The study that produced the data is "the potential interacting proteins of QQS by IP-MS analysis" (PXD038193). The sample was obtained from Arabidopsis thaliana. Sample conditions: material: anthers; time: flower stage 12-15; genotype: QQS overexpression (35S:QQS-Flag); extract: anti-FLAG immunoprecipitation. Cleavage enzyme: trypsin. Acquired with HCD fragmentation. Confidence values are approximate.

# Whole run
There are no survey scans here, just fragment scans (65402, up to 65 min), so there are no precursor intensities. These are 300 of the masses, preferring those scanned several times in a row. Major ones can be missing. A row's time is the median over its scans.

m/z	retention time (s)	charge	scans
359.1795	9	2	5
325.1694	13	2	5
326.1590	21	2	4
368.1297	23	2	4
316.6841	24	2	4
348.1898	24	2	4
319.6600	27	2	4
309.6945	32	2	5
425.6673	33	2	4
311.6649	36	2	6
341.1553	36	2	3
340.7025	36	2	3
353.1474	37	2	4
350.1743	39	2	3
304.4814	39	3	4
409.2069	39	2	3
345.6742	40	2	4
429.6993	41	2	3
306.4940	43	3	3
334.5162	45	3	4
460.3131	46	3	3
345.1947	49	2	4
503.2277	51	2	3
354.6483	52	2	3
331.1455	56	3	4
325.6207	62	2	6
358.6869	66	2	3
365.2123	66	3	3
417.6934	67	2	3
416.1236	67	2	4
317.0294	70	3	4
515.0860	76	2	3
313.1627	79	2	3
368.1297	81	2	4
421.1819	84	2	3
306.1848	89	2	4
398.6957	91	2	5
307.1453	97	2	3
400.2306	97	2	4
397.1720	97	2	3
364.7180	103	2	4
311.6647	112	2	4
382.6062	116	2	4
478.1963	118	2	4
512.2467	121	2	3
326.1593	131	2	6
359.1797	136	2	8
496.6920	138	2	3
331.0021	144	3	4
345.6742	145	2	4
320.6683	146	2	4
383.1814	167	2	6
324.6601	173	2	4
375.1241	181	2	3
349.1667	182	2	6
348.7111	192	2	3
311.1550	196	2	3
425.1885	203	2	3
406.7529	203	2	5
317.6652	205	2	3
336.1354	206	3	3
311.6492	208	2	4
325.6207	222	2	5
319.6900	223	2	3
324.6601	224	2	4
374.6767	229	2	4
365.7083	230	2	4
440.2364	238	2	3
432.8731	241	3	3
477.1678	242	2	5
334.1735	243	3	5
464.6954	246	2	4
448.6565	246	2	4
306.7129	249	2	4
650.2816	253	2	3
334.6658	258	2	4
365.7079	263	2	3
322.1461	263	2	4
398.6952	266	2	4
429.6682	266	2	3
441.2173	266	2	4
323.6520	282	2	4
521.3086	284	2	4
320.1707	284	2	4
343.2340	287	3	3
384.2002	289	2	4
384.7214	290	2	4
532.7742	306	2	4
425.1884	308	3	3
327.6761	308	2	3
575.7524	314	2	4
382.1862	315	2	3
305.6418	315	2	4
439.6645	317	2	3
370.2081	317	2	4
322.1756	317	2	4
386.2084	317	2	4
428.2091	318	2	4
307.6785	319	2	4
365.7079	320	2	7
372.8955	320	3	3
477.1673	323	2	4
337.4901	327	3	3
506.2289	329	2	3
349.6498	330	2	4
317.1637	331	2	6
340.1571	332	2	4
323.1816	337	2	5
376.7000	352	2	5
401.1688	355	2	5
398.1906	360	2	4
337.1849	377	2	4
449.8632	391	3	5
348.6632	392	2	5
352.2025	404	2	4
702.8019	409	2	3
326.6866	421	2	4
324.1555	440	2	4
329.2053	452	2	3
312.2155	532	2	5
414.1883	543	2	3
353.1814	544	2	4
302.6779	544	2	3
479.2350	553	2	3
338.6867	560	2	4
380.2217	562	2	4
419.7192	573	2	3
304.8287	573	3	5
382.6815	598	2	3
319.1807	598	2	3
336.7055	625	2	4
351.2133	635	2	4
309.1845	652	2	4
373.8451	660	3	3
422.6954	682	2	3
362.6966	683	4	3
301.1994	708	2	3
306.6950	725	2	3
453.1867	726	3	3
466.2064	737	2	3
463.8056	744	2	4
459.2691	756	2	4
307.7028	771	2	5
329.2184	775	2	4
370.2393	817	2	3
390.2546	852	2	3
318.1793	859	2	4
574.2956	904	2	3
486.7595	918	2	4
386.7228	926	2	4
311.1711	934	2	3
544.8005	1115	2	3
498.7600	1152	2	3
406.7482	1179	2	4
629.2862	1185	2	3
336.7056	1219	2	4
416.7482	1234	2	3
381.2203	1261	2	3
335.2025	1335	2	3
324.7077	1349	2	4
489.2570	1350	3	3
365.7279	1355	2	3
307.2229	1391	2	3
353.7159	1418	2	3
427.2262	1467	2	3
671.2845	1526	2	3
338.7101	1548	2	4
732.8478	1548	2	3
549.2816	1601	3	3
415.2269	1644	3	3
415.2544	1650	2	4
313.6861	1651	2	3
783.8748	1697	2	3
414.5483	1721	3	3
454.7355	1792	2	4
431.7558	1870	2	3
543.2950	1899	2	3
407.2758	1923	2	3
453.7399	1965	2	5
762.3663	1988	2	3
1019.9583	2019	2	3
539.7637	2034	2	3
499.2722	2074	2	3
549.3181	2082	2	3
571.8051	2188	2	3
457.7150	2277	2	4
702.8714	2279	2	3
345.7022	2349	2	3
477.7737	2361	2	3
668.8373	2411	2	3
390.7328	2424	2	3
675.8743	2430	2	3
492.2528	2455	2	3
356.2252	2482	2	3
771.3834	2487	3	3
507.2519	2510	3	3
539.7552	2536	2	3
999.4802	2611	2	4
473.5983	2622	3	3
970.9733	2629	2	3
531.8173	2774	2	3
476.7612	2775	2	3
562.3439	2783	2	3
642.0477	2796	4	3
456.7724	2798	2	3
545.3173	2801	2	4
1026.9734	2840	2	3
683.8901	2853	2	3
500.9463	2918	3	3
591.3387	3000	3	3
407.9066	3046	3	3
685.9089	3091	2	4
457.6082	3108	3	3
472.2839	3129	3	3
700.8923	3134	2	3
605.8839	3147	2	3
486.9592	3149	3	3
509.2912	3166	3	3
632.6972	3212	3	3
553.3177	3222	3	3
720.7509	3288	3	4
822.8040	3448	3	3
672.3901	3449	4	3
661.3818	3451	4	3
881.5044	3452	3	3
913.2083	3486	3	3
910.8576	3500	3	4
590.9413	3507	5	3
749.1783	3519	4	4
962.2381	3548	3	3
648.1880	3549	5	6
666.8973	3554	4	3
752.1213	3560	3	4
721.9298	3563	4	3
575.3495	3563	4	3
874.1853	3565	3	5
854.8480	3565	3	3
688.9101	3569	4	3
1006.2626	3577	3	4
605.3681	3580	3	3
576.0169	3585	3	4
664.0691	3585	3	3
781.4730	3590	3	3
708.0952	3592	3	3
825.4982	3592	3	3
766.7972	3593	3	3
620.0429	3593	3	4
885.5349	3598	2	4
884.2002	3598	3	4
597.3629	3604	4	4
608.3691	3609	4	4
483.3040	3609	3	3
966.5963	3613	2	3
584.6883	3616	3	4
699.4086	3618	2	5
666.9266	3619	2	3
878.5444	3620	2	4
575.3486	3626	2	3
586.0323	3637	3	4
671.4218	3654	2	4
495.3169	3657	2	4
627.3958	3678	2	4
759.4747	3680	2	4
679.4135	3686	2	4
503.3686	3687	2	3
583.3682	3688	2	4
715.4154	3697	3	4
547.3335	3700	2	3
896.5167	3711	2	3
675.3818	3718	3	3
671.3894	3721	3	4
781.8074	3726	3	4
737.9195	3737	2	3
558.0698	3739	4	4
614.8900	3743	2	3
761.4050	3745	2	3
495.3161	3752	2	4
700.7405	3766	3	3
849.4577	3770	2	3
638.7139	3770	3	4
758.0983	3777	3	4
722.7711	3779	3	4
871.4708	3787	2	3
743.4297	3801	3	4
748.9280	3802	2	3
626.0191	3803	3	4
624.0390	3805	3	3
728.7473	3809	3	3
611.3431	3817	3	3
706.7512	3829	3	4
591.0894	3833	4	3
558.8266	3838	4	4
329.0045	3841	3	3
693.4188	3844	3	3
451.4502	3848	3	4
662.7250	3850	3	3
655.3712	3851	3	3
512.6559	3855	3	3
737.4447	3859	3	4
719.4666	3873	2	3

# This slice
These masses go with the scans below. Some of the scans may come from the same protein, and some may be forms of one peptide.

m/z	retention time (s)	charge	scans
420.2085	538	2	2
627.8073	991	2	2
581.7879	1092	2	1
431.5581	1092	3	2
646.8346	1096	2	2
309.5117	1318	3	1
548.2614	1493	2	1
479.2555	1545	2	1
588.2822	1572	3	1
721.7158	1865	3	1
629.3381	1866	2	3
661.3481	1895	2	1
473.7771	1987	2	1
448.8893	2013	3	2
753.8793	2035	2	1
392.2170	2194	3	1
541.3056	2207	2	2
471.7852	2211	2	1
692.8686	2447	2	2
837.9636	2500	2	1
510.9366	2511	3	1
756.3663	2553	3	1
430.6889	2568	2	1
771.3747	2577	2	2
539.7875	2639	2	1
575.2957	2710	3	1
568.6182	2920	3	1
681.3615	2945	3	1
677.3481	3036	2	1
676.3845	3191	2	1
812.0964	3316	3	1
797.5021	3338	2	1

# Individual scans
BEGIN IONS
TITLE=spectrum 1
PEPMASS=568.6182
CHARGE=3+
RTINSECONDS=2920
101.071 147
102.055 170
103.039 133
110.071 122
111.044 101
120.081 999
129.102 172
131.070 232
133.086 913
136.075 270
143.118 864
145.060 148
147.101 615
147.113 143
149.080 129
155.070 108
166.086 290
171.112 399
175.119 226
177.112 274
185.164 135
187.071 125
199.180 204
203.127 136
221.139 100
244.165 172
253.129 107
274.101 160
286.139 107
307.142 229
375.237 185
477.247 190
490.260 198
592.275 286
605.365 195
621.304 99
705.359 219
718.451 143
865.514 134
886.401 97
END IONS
Call: ADSIHFNTLIDGLC[Carbamidomethyl]K, probability 99%
Protein: Pentatricopeptide repeat-containing protein At3g61520, mitochondrial (At3g61520, Q9M316) (or a close relative)
Assigned peaks: 147.113 -> y1, 307.142 -> y2, 477.247 -> y4, 592.275 -> y5, 705.359 -> y6, 187.071 -> b2, 274.101 -> b3, 886.401 -> b8, 129.102 -> y1-H2O, 286.139 -> int(IDG), 110.071 -> Imm-H, 120.081 -> Imm-F

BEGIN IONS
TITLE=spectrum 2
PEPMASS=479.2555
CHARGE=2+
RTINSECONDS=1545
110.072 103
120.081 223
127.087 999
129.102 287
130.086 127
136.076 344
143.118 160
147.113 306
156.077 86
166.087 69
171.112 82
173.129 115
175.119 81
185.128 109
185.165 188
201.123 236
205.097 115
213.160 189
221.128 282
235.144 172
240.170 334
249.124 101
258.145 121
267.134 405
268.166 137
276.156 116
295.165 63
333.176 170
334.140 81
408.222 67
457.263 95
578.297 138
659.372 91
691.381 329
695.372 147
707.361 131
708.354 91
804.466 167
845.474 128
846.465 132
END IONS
Call: VYSSIFGGK, probability 90%
Protein: ATP synthase mitochondrial F1 complex assembly factor 2 (AXX17_At5g38390, A0A178U9M1)
Assigned peaks: 147.113 -> y1, 408.222 -> y4, 695.372 -> y7, 129.102 -> y1-H2O, 130.086 -> y1-NH3, 235.144 -> a2, 120.081 -> Imm-F, 136.076 -> Imm-Y

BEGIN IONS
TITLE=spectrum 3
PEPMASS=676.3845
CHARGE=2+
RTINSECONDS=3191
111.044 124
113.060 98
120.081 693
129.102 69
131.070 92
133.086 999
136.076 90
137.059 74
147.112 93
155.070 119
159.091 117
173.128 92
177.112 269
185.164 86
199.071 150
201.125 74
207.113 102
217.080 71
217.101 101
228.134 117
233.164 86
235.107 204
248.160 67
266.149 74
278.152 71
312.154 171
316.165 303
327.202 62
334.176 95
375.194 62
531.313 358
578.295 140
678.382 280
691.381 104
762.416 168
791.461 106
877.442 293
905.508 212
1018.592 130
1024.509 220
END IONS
Call: FSVLNIFPSVTK, probability 99%
Protein: Cytochrome P450 89A9 (CYP89A9, Q9SRQ1)
Assigned peaks: 147.112 -> y1, 248.160 -> y2, 531.313 -> y5, 678.382 -> y6, 791.461 -> y7, 905.508 -> y8, 1018.592 -> y9, 235.107 -> b2, 334.176 -> b3, 129.102 -> y1-H2O, 316.165 -> b3-H2O, 207.113 -> a2, 228.134 -> int(LN), 327.202 -> int(VLN), 120.081 -> Imm-F
Likely interfering peptide: ESLFDAINSVMK (2+), giving 217.080 -> b2, 278.152 -> y2, 578.295 -> y5, 691.381 -> y6, 762.416 -> y7, 877.442 -> y8, 1024.509 -> y9

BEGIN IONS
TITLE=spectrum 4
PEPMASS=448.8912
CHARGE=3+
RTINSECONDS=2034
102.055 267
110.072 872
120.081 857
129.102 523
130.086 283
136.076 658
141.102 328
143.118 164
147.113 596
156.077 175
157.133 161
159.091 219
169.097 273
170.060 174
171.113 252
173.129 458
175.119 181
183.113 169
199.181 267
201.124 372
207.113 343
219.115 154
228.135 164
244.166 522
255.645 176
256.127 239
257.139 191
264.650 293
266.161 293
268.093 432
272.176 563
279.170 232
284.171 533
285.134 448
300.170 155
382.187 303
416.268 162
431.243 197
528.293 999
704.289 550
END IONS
Call: PASFGEDLPFHK, probability 99%
Protein: MATH domain-containing protein (At1g65150, A0A178WJD9)
Assigned peaks: 147.113 -> y1, 284.171 -> y2, 431.243 -> y3, 528.293 -> y4, 264.650 -> y4 2+, 169.097 -> b2, 256.127 -> b3, 704.289 -> b7, 129.102 -> y1-H2O, 130.086 -> y1-NH3, 266.161 -> y2-H2O, 141.102 -> a2, 228.135 -> a3, 257.139 -> int(FH-CO), 285.134 -> int(FH), 382.187 -> int(PFH), 102.055 -> Imm-E, 110.072 -> Imm-H, 120.081 -> Imm-F

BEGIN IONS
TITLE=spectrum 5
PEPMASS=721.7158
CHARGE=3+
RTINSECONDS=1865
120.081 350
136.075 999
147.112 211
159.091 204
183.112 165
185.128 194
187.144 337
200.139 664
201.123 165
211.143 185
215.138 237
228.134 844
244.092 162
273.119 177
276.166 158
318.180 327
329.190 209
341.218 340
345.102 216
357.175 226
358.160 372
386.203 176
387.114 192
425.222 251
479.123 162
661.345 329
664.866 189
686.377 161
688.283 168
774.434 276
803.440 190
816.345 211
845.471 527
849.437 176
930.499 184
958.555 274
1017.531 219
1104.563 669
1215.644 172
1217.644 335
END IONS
Call: HHIIGQYVVGEGLVQNTGNK, probability 90%
Protein: NADH dehydrogenase [ubiquinone] 1 alpha subcomplex subunit 6 (At3g12260, Q9LHI0)
Assigned peaks: 147.112 -> y1, 318.180 -> y3, 930.499 -> y9, 1215.644 -> y12, 686.377 -> b6, 849.437 -> b7, 425.222 -> b7 2+, 244.092 -> int(GEG), 273.119 -> int(NTG), 341.218 -> int(LVQ), 136.075 -> Imm-Y
Likely interfering peptide: LNEQLAIESQGLK (2+), giving 228.134 -> b2, 357.175 -> b3, 774.434 -> y7, 845.471 -> y8, 958.555 -> y9

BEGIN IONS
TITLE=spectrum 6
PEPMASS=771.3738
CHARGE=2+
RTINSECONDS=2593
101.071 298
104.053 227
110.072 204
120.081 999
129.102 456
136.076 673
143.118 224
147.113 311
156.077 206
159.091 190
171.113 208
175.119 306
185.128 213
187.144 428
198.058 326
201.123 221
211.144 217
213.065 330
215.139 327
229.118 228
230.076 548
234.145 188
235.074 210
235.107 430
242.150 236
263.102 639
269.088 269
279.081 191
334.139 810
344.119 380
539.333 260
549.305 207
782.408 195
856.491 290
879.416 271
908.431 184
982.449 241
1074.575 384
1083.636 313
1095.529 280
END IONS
Call: DFALLEQNDYVSK, probability 90%
Protein: MATH domain-containing protein (At1g65150, A0A178WJD9)
Assigned peaks: 147.113 -> y1, 234.145 -> y2, 982.449 -> y8, 1095.529 -> y9, 263.102 -> b2, 334.139 -> b3, 129.102 -> y1-H2O, 235.107 -> a2, 101.071 -> Imm-Q, 120.081 -> Imm-F, 136.076 -> Imm-Y

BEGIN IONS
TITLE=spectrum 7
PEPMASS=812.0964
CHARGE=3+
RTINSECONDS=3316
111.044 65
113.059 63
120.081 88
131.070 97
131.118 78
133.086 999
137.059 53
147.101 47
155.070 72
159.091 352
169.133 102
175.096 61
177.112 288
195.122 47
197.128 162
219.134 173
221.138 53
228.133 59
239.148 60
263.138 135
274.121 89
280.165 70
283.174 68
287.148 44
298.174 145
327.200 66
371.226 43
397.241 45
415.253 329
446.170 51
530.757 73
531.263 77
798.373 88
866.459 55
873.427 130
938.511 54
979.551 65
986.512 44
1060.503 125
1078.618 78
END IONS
Call: IC[Carbamidomethyl]DGILNVLEAHLIPSASPAESK, probability 60%
Protein: 14-3-3-like protein GF14 psi (GRF3, P42644), if the peptide is right
Assigned peaks: 873.427 -> y9, 986.512 -> y10, 938.511 -> y18 2+, 274.121 -> b2, 446.170 -> b4

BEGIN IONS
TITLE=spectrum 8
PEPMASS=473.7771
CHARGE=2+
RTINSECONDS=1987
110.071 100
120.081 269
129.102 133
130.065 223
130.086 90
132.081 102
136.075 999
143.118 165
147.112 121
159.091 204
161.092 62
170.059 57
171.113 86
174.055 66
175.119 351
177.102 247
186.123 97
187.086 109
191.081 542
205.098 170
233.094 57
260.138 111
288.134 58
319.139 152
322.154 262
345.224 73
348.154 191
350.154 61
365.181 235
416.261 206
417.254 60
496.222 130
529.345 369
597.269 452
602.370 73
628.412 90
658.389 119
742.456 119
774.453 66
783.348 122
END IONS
Call: GFNVIAVAR, probability 99%
Protein: Divinyl chlorophyllide a 8-vinyl-reductase, chloroplastic (DVR, Q1H537)
Assigned peaks: 175.119 -> y1, 345.224 -> y3, 416.261 -> y4, 529.345 -> y5, 628.412 -> y6, 742.456 -> y7, 205.098 -> b2, 319.139 -> b3, 187.086 -> b2-H2O, 177.102 -> a2, 120.081 -> Imm-F

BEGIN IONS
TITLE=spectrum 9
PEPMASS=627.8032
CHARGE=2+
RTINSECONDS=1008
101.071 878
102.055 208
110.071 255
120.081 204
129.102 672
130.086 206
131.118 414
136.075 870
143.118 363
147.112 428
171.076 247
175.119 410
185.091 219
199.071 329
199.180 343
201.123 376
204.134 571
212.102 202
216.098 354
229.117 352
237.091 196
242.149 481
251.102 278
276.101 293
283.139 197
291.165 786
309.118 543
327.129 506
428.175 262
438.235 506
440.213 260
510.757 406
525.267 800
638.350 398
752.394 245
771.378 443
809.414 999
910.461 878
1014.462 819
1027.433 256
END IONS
Call: ESQTGNLSFSGK, probability 99%
Protein: protein-histidine N-methyltransferase (AT9943_LOCUS15525, A0A7G2F043)
Assigned peaks: 147.112 -> y1, 204.134 -> y2, 291.165 -> y3, 438.235 -> y4, 525.267 -> y5, 638.350 -> y6, 752.394 -> y7, 809.414 -> y8, 910.461 -> y9, 129.102 -> y1-H2O, 130.086 -> y1-NH3, 510.757 -> y10-H2O 2+, 199.071 -> b2-H2O, 327.129 -> b3-H2O, 428.175 -> b4-H2O, 102.055 -> a1, 201.123 -> int(LS), 216.098 -> int(SQ), 101.071 -> Imm-Q, 120.081 -> Imm-F

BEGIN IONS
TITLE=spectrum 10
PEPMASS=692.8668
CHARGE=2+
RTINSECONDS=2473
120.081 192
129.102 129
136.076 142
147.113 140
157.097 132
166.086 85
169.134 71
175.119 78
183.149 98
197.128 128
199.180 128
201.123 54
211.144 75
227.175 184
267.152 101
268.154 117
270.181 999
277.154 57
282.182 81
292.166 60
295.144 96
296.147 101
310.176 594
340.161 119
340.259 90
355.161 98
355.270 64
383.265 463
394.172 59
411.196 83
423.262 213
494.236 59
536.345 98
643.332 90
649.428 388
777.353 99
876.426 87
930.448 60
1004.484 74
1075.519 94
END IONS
Call: VPLAQVVEDC[Carbamidomethyl]VR, probability 90%
Protein: Uncharacterized protein (Q9FLB8)
Assigned peaks: 175.119 -> y1, 777.353 -> y6, 876.426 -> y7, 1004.484 -> y8, 1075.519 -> y9, 643.332 -> y11 2+, 197.128 -> b2, 494.236 -> y8-NH3 2+, 169.134 -> a2

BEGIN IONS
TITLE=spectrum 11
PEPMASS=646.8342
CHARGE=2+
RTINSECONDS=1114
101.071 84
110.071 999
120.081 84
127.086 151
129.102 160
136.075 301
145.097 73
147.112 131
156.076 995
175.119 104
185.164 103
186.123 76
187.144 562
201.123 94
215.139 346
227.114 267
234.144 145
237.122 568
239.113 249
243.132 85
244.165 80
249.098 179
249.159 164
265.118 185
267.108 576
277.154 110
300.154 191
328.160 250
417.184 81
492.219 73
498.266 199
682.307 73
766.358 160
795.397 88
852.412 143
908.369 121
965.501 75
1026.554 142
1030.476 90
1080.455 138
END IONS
Call: HEGSVATIGITAH, probability 99%
Protein: Glycine cleavage system H protein 1, mitochondrial (GDH1, P25855)
Assigned peaks: 156.076 -> y1, 227.114 -> y2, 328.160 -> y3, 498.266 -> y5, 1026.554 -> y11, 267.108 -> b2, 682.307 -> b7, 795.397 -> b8, 852.412 -> b9, 965.501 -> b10, 249.098 -> b2-H2O, 492.219 -> b5-H2O, 239.113 -> a2, 187.144 -> int(TI-CO), 215.139 -> int(TI), 110.071 -> Imm-H

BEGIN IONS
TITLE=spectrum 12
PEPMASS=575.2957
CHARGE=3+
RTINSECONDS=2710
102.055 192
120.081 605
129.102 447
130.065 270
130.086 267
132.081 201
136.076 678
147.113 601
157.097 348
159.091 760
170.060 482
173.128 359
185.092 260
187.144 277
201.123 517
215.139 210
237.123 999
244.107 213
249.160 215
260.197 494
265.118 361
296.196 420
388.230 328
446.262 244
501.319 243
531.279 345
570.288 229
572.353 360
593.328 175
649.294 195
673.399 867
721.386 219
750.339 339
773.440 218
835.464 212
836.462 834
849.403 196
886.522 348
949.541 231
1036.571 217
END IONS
Call: WGLVEGGHDIDVADLK, probability 90%
Protein: ATP synthase mitochondrial F1 complex assembly factor 2 (AXX17_At5g38390, A0A178U9M1)
Assigned peaks: 147.113 -> y1, 260.197 -> y2, 446.262 -> y4, 773.440 -> y7, 570.288 -> y11 2+, 244.107 -> b2, 129.102 -> y1-H2O, 130.086 -> y1-NH3, 102.055 -> Imm-E, 159.091 -> Imm-W

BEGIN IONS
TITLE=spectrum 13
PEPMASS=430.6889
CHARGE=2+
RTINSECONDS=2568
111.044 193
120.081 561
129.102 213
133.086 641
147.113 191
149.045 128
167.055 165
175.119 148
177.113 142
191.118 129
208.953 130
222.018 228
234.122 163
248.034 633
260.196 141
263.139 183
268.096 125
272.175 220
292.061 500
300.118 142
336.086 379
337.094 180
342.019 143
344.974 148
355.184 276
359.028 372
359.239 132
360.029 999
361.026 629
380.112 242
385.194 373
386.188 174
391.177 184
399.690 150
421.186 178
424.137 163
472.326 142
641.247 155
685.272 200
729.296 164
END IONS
Call: no confident match

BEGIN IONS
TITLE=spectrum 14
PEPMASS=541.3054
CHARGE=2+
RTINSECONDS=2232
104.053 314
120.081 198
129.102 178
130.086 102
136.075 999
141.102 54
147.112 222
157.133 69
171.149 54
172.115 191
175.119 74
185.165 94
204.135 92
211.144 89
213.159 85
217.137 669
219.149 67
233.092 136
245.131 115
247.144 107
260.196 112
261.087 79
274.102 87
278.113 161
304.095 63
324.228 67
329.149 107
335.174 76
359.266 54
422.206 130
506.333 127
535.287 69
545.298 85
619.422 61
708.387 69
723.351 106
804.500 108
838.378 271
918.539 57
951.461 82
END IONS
Call: YNNAIFVIK, probability 99%
Protein: FAD synthase (F12E4_190, Q94EY8)
Assigned peaks: 147.112 -> y1, 260.196 -> y2, 359.266 -> y3, 506.333 -> y4, 619.422 -> y5, 804.500 -> y7, 918.539 -> y8, 278.113 -> b2, 723.351 -> b6, 129.102 -> y1-H2O, 130.086 -> y1-NH3, 261.087 -> b2-NH3, 185.165 -> int(VI-CO), 213.159 -> int(VI), 219.149 -> int(FV-CO), 247.144 -> int(FV), 120.081 -> Imm-F, 136.075 -> Imm-Y
Likely interfering peptide: MLDGMLSMGK (2+), giving 204.135 -> y2, 245.131 -> b2, 335.174 -> y3, 422.206 -> y4, 535.287 -> y5, 838.378 -> y8, 951.461 -> y9

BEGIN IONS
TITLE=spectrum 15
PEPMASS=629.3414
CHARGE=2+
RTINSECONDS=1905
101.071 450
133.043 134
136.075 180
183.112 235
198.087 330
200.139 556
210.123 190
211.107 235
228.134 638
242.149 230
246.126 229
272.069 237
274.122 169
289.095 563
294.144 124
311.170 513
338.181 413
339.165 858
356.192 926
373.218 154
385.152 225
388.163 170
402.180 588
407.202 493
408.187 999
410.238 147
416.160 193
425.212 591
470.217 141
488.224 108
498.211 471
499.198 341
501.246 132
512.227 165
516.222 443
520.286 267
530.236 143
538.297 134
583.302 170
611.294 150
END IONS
Call: NLTSEILQPSR, probability 45%; or LSPERHLSYR, probability 10%
Protein: Cytochrome P450 89A9 (CYP89A9, Q9SRQ1), if the peptide is right
Assigned peaks (best match): 228.134 -> b2, 210.123 -> b2-H2O, 211.107 -> b2-NH3, 311.170 -> b3-H2O, 200.139 -> a2, 101.071 -> Imm-Q

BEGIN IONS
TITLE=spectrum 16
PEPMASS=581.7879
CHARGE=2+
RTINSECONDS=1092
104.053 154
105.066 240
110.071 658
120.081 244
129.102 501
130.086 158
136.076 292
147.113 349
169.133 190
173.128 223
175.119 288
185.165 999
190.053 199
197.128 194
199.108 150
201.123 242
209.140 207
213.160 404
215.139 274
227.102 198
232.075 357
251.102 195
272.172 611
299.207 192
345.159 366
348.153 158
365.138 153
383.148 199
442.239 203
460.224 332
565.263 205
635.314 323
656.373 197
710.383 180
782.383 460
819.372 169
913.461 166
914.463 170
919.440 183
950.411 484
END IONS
Call: IVMEEEDAVK, probability 90%
Protein: Cleavage and polyadenylation specificity factor subunit 3-I (CPSF73-I, Q9C952)
Assigned peaks: 147.113 -> y1, 819.372 -> y7, 950.411 -> y8, 213.160 -> b2, 129.102 -> y1-H2O, 130.086 -> y1-NH3, 299.207 -> y3-H2O, 185.165 -> a2, 104.053 -> Imm-M

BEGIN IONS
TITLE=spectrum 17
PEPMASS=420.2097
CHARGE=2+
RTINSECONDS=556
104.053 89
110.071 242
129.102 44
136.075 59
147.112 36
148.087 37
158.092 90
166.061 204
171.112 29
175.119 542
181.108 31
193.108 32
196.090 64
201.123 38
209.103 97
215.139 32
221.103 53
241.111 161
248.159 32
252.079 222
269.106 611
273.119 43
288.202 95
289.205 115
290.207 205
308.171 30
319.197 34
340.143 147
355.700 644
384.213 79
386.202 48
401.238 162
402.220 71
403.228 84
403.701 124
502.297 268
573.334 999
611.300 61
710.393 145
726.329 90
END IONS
Call: IDYEATK, probability 90%
Protein: Divinyl chlorophyllide a 8-vinyl-reductase, chloroplastic (DVR, Q1H537)
Assigned peaks: 147.112 -> y1, 248.159 -> y2, 319.197 -> y3, 611.300 -> y5, 726.329 -> y6, 129.102 -> y1-H2O, 201.123 -> a2, 136.075 -> Imm-Y

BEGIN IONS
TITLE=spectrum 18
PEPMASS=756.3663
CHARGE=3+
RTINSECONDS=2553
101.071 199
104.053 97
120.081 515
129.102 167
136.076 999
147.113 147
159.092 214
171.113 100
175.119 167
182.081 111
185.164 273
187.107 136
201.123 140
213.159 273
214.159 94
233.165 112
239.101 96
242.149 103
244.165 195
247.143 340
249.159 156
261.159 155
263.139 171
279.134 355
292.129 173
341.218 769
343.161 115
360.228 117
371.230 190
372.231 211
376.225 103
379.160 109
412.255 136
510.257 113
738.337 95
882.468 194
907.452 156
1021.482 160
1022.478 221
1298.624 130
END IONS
Call: SGTFSVDVQYSDVNDLQAPPK, probability 90%
Protein: Heat shock 70 kDa protein 14 (HSP70-14, Q9S7C0)
Assigned peaks: 147.113 -> y1, 244.165 -> y2, 341.218 -> y3, 171.113 -> y3 2+, 412.255 -> y4, 882.468 -> y8, 129.102 -> y1-H2O, 343.161 -> int(DVQ), 379.160 -> int(QYS), 101.071 -> Imm-Q, 120.081 -> Imm-F, 136.076 -> Imm-Y

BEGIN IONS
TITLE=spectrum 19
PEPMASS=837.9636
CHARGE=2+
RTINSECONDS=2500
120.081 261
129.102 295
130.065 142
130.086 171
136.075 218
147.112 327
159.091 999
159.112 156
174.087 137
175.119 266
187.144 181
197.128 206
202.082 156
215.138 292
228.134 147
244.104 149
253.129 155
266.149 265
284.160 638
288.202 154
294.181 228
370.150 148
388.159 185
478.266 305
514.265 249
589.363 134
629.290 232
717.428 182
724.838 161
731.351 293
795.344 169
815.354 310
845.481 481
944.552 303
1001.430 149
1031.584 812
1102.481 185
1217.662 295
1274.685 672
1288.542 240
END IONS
Call: LTSVGWSVQQTTVLR, probability 99%
Protein: FAD synthase (F12E4_190, Q94EY8)
Assigned peaks: 175.119 -> y1, 288.202 -> y2, 589.363 -> y5, 717.428 -> y6, 845.481 -> y7, 944.552 -> y8, 1031.584 -> y9, 1217.662 -> y10, 1274.685 -> y11, 215.138 -> b2, 197.128 -> b2-H2O, 284.160 -> b3-H2O, 187.144 -> a2, 228.134 -> int(VQ), 159.091 -> Imm-W

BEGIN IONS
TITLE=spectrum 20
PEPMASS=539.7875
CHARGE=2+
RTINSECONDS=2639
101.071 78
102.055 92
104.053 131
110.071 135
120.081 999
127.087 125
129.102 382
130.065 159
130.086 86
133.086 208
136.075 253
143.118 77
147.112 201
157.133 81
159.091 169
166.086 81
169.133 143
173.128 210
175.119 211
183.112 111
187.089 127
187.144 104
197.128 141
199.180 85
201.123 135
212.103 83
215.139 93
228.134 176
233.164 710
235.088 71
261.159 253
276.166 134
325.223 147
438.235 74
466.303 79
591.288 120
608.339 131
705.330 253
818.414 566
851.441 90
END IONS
Call: FILNWETR, probability 99%
Protein: Protein kinase domain-containing protein (AN1_LOCUS4289, A0A654EHM5)
Assigned peaks: 175.119 -> y1, 276.166 -> y2, 591.288 -> y4, 705.330 -> y5, 818.414 -> y6, 261.159 -> b2, 233.164 -> a2, 228.134 -> int(LN), 102.055 -> Imm-E, 120.081 -> Imm-F, 159.091 -> Imm-W

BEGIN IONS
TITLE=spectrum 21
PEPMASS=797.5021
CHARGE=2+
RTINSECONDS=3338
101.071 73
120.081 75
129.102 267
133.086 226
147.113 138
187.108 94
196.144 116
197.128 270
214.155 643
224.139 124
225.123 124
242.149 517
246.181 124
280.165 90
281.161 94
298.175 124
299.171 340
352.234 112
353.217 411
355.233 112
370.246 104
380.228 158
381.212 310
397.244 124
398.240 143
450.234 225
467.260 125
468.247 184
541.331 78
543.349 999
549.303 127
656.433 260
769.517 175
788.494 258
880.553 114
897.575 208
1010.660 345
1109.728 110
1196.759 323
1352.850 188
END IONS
Call: QLGVSVIQLLPSLVK, probability 99%
Protein: Cytidine deaminase 1 (CDA1, O65896)
Assigned peaks: 147.113 -> y1, 246.181 -> y2, 543.349 -> y5, 656.433 -> y6, 769.517 -> y7, 897.575 -> y8, 1010.660 -> y9, 1109.728 -> y10, 1196.759 -> y11, 1352.850 -> y13, 242.149 -> b2, 299.171 -> b3, 398.240 -> b4, 129.102 -> y1-H2O, 880.553 -> y8-NH3, 224.139 -> b2-H2O, 225.123 -> b2-NH3, 281.161 -> b3-H2O, 380.228 -> b4-H2O, 381.212 -> b4-NH3, 467.260 -> b5-H2O, 468.247 -> b5-NH3, 101.071 -> a1, 214.155 -> a2, 370.246 -> a4, 788.494 -> prec-H2O 2+, 187.108 -> int(VS), 280.165 -> int(LPS-H2O), 298.175 -> int(LPS), 355.233 -> int(IQL), 397.244 -> int(PSLV)

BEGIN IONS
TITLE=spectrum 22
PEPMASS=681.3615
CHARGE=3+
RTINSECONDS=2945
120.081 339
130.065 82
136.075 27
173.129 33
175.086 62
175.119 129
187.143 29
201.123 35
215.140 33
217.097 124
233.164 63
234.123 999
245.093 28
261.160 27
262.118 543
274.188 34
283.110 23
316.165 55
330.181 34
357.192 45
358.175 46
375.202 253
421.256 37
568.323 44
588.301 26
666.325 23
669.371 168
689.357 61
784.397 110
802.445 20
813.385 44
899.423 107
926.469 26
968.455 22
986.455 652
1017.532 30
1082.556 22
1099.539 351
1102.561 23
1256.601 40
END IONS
Call: SIHAEQFLVTNLTLNGER, probability 95%
Protein: Cytidine deaminase 1 (CDA1, O65896)
Assigned peaks: 175.119 -> y1, 588.301 -> y5, 689.357 -> y6, 802.445 -> y7, 1017.532 -> y9, 201.123 -> b2, 666.325 -> b6, 813.385 -> b7, 926.469 -> b8, 173.129 -> a2, 120.081 -> Imm-F

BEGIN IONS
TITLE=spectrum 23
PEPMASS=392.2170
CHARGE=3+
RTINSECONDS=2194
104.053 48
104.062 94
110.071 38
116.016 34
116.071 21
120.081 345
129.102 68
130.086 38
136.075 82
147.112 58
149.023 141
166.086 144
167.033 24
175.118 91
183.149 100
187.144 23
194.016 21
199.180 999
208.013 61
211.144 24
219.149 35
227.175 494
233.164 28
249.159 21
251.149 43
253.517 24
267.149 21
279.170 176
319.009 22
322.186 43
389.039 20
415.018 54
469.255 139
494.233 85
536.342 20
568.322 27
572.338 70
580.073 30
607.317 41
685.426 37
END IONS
Call: IHQDLVFFR, probability 99%
Protein: ATP synthase mitochondrial F1 complex assembly factor 2 (AXX17_At5g38390, A0A178U9M1)
Assigned peaks: 175.118 -> y1, 322.186 -> y2, 469.255 -> y3, 568.322 -> y4, 251.149 -> b2, 494.233 -> b4, 607.317 -> b5, 110.071 -> Imm-H, 120.081 -> Imm-F

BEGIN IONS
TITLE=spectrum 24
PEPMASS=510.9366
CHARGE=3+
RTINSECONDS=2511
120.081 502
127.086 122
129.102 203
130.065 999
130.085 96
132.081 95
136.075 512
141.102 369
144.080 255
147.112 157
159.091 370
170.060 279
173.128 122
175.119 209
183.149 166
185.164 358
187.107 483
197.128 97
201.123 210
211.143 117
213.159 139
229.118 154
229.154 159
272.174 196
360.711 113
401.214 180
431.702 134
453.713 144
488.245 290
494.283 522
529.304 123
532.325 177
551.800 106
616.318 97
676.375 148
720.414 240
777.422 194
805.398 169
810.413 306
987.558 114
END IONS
Call: IWEDPLTFKPER, probability 99%
Protein: Cytochrome P450 89A9 (CYP89A9, Q9SRQ1)
Assigned peaks: 175.119 -> y1, 401.214 -> y3, 529.304 -> y4, 676.375 -> y5, 777.422 -> y6, 987.558 -> y8, 494.283 -> y8 2+, 551.800 -> y9 2+, 616.318 -> y10 2+, 272.174 -> a2, 120.081 -> Imm-F, 159.091 -> Imm-W

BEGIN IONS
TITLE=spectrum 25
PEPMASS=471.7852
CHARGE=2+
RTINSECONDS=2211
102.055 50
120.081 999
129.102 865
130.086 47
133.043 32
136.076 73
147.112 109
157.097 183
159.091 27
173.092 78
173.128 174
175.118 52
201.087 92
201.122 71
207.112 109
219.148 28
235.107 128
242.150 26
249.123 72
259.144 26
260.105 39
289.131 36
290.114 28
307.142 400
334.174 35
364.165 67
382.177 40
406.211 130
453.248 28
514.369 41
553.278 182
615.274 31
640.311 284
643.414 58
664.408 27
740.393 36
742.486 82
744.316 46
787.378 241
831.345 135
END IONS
Call: AEVELLLR, probability 85%
Protein: Protein kinase domain-containing protein (AN1_LOCUS4289, A0A654EHM5) (or a close relative)
Assigned peaks: 175.118 -> y1, 514.369 -> y4, 643.414 -> y5, 742.486 -> y6, 201.087 -> b2, 173.092 -> a2, 102.055 -> Imm-E

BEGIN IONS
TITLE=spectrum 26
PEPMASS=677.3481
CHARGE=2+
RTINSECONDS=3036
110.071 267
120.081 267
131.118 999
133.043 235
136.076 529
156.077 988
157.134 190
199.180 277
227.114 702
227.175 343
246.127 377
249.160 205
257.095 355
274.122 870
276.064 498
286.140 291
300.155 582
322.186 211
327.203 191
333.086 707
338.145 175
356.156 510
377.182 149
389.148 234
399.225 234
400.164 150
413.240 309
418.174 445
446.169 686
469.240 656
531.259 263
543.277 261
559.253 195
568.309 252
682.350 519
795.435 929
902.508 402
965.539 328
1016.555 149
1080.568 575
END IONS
Call: IC[Carbamidomethyl]DGILNVLEAH, probability 99%
Protein: 14-3-3-like protein GF14 psi (GRF3, P42644)
Assigned peaks: 156.077 -> y1, 227.114 -> y2, 356.156 -> y3, 469.240 -> y4, 568.309 -> y5, 682.350 -> y6, 795.435 -> y7, 965.539 -> y9, 1080.568 -> y10, 274.122 -> b2, 389.148 -> b3, 446.169 -> b4, 559.253 -> b5, 338.145 -> y3-H2O, 246.127 -> a2, 418.174 -> a4, 531.259 -> a5, 199.180 -> int(IL-CO), 227.175 -> int(IL), 276.064 -> int(C[Carbamidomethyl]D), 286.140 -> int(DGI), 327.203 -> int(LNV), 333.086 -> int(C[Carbamidomethyl]DG), 399.225 -> int(DGIL), 413.240 -> int(VLEA), 110.071 -> Imm-H, 133.043 -> Imm-C(cam)

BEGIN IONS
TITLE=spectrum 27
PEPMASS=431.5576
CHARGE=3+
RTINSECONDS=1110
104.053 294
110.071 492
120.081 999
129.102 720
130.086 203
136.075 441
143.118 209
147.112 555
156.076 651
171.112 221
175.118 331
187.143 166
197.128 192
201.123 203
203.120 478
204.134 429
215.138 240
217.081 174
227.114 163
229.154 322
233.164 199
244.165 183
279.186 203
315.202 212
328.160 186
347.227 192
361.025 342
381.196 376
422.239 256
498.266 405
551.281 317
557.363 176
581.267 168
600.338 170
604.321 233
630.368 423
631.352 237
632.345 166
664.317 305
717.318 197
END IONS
The same neutral mass as scan 11, at another charge and at about the same time. Shared peaks include scan 11's y1, y2, y3 and y5.
Call: HEGSVATIGITAH, probability 80%
Protein: Glycine cleavage system H protein 1, mitochondrial (GDH1, P25855), if the peptide is right
Assigned peaks: 156.076 -> y1, 227.114 -> y2, 328.160 -> y3, 498.266 -> y5, 581.267 -> b6, 110.071 -> Imm-H

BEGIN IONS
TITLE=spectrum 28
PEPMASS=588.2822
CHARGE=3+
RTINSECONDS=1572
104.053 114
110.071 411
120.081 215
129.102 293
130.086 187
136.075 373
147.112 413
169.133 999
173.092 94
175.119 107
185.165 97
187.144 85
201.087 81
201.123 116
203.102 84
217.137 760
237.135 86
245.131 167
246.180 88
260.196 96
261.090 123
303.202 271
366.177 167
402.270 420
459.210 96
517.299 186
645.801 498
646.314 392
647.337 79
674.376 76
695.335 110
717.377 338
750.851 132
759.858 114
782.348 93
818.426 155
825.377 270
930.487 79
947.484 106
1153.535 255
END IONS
Call: LMEVHGDYTAEDVGVK, probability 99%
Protein: Small ribosomal subunit protein eS1y (RPS3AB, Q42262)
Assigned peaks: 147.112 -> y1, 246.180 -> y2, 303.202 -> y3, 402.270 -> y4, 517.299 -> y5, 717.377 -> y7, 818.426 -> y8, 1153.535 -> y11, 645.801 -> y12 2+, 695.335 -> y13 2+, 759.858 -> y14 2+, 825.377 -> y15 2+, 245.131 -> b2, 782.348 -> b7, 129.102 -> y1-H2O, 130.086 -> y1-NH3, 750.851 -> y14-H2O 2+, 217.137 -> a2, 173.092 -> int(TA), 201.087 -> int(AE), 237.135 -> int(VH), 261.090 -> int(ME), 366.177 -> int(EVH), 104.053 -> Imm-M, 110.071 -> Imm-H, 136.075 -> Imm-Y

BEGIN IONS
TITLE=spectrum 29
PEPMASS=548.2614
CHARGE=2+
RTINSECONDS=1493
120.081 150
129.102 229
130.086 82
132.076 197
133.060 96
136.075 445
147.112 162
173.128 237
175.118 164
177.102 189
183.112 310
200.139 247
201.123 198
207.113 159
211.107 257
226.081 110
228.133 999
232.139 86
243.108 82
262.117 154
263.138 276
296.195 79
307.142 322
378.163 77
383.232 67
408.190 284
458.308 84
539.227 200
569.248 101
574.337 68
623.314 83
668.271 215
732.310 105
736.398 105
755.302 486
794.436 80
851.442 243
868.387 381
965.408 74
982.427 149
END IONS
Call: LNLSEMTC[Carbamidomethyl]K, probability 99%
Protein: Proteasome subunit alpha type-3 (PAG1, O23715)
Assigned peaks: 147.112 -> y1, 307.142 -> y2, 408.190 -> y3, 539.227 -> y4, 668.271 -> y5, 755.302 -> y6, 868.387 -> y7, 982.427 -> y8, 228.133 -> b2, 129.102 -> y1-H2O, 130.086 -> y1-NH3, 965.408 -> y8-NH3, 211.107 -> b2-NH3, 200.139 -> a2, 173.128 -> int(LS-CO), 183.112 -> int(LS-H2O), 201.123 -> int(LS)

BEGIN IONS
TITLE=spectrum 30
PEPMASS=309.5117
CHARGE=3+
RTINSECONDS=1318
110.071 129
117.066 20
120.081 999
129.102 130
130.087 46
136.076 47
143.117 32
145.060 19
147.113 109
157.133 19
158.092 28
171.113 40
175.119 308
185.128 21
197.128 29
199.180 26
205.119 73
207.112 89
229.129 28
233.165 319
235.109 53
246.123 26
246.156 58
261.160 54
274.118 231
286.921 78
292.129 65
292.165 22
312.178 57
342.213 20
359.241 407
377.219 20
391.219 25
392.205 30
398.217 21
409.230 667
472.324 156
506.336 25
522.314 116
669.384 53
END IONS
Call: LGSFLPHR, probability 99%
Protein: Cytidine deaminase 1 (CDA1, O65896)
Assigned peaks: 175.119 -> y1, 312.178 -> y2, 409.230 -> y3, 205.119 -> y3 2+, 522.314 -> y4, 669.384 -> y5, 171.113 -> b2, 158.092 -> y1-NH3, 391.219 -> y3-H2O, 392.205 -> y3-NH3, 398.217 -> y7-H2O 2+, 143.117 -> a2, 117.066 -> int(GS-CO), 145.060 -> int(GS), 207.112 -> int(SF-CO), 233.165 -> int(FL-CO), 235.109 -> int(SF), 261.160 -> int(FL), 274.118 -> int(GSF-H2O), 292.129 -> int(GSF), 110.071 -> Imm-H, 120.081 -> Imm-F

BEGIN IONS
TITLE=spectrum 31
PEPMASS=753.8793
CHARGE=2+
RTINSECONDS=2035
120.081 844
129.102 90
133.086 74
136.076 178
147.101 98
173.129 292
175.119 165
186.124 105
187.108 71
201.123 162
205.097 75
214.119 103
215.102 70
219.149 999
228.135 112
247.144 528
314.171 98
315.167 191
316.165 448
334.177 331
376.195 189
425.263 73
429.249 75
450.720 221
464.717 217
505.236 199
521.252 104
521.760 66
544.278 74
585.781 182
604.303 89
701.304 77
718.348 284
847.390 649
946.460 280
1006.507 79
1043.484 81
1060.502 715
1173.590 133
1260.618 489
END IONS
Call: FVSINVENVESNR, probability 99%
Protein: Fructose-bisphosphate aldolase 4, cytosolic (FBA4, F4KGQ0)
Assigned peaks: 175.119 -> y1, 376.195 -> y3, 505.236 -> y4, 604.303 -> y5, 718.348 -> y6, 847.390 -> y7, 946.460 -> y8, 1060.502 -> y9, 1173.590 -> y10, 1260.618 -> y11, 247.144 -> b2, 334.177 -> b3, 1043.484 -> y9-NH3, 316.165 -> b3-H2O, 429.249 -> b4-H2O, 544.278 -> b5-NH3, 219.149 -> a2, 173.129 -> int(SI-CO), 186.124 -> int(NV-CO), 187.108 -> int(VS), 201.123 -> int(SI), 214.119 -> int(NV), 228.135 -> int(IN), 315.167 -> int(SIN), 120.081 -> Imm-F

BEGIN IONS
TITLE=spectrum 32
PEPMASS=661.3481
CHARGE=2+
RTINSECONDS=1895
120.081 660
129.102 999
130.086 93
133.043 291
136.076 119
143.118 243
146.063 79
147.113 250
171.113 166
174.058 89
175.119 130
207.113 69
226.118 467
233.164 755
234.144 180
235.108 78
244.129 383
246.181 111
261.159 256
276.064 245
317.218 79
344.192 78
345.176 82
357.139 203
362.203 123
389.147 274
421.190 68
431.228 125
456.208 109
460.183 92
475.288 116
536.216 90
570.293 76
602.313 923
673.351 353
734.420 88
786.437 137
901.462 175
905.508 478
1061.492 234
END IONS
Call: [Acetyl]-MDKPSFVIQSK, probability 99%
Protein: Cytidine deaminase 1 (CDA1, O65896)
Assigned peaks: 147.113 -> y1, 234.144 -> y2, 362.203 -> y3, 475.288 -> y4, 905.508 -> y8, 174.058 -> b1, 129.102 -> y1-H2O, 130.086 -> y1-NH3, 344.192 -> y3-H2O, 345.176 -> y3-NH3, 146.063 -> a1, 431.228 -> int(PSFV), 120.081 -> Imm-F

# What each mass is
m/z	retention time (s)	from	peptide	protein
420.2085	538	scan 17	IDYEATK	DVR
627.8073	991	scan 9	ESQTGNLSFSGK	protein-histidine N-methyltransferase (A0A7G2F043)
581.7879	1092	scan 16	IVMEEEDAVK	CPSF73-I
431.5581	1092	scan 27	HEGSVATIGITAH (uncertain)	GDH1, if the peptide is right
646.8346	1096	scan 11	HEGSVATIGITAH	GDH1
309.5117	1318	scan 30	LGSFLPHR	CDA1
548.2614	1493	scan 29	LNLSEMTC[Carbamidomethyl]K	PAG1
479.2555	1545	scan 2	VYSSIFGGK	ATP synthase mitochondrial F1 complex assembly factor 2 (A0A178U9M1)
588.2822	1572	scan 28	LMEVHGDYTAEDVGVK	RPS3AB
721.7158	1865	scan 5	HHIIGQYVVGEGLVQNTGNK	At3g12260
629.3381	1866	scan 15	NLTSEILQPSR (only a guess)	CYP89A9, if the peptide is right
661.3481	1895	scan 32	[Acetyl]-MDKPSFVIQSK	CDA1
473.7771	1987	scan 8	GFNVIAVAR	DVR
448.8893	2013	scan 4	PASFGEDLPFHK	MATH domain-containing protein (A0A178WJD9)
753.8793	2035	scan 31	FVSINVENVESNR	FBA4
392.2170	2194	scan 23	IHQDLVFFR	ATP synthase mitochondrial F1 complex assembly factor 2 (A0A178U9M1)
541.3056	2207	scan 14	YNNAIFVIK	FAD synthase (Q94EY8)
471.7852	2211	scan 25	AEVELLLR	Protein kinase domain-containing protein (A0A654EHM5) (or a close relative)
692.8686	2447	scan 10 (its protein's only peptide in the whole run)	VPLAQVVEDC[Carbamidomethyl]VR	Uncharacterized protein (Q9FLB8) (rests on one peptide)
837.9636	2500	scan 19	LTSVGWSVQQTTVLR	FAD synthase (Q94EY8)
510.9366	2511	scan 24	IWEDPLTFKPER	CYP89A9
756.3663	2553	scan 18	SGTFSVDVQYSDVNDLQAPPK	HSP70-14
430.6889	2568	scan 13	no label	-
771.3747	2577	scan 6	DFALLEQNDYVSK	MATH domain-containing protein (A0A178WJD9)
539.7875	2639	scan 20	FILNWETR	Protein kinase domain-containing protein (A0A654EHM5)
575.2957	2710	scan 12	WGLVEGGHDIDVADLK	ATP synthase mitochondrial F1 complex assembly factor 2 (A0A178U9M1)
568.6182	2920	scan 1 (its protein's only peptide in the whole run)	ADSIHFNTLIDGLC[Carbamidomethyl]K	At3g61520 (or a close relative) (rests on one peptide)
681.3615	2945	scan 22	SIHAEQFLVTNLTLNGER	CDA1
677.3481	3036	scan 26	IC[Carbamidomethyl]DGILNVLEAH	GRF3
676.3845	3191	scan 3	FSVLNIFPSVTK	CYP89A9
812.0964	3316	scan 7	IC[Carbamidomethyl]DGILNVLEAHLIPSASPAESK (uncertain)	GRF3, if the peptide is right
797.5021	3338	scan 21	QLGVSVIQLLPSLVK	CDA1

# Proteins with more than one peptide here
- Scans 2, 12 and 23: 3 peptides of ATP synthase mitochondrial F1 complex assembly factor 2 (AXX17_At5g38390, A0A178U9M1). These scans cover residues 177-185, 221-229 and 294-309 of its 325 residues.
- Scans 3 and 24: 2 peptides of Cytochrome P450 89A9 (CYP89A9, Q9SRQ1). These scans cover residues 219-230 and 413-424 of its 511 residues. Scan 15 may belong here too.
- Scans 4 and 6: 2 peptides of MATH domain-containing protein (At1g65150, A0A178WJD9). These scans cover residues 151-162 and 169-181 of its 296 residues.
- Scans 8 and 17: 2 peptides of Divinyl chlorophyllide a 8-vinyl-reductase, chloroplastic (DVR, Q1H537). These scans cover residues 107-115 and 180-186 of its 417 residues.
- Scans 14 and 19: 2 peptides of FAD synthase (F12E4_190, Q94EY8). These scans cover residues 19-27 and 281-295 of its 497 residues.
- Scans 20 and 25: 2 peptides of Protein kinase domain-containing protein (AN1_LOCUS4289, A0A654EHM5). These scans cover residues 622-629 and 671-678 of its 913 residues. 1 of the peptides could also come from a close relative.
- Scans 21, 22, 30 and 32: 4 peptides of Cytidine deaminase 1 (CDA1, O65896). These scans cover residues 1-11, 19-33, 75-92 and 145-152 of its 301 residues.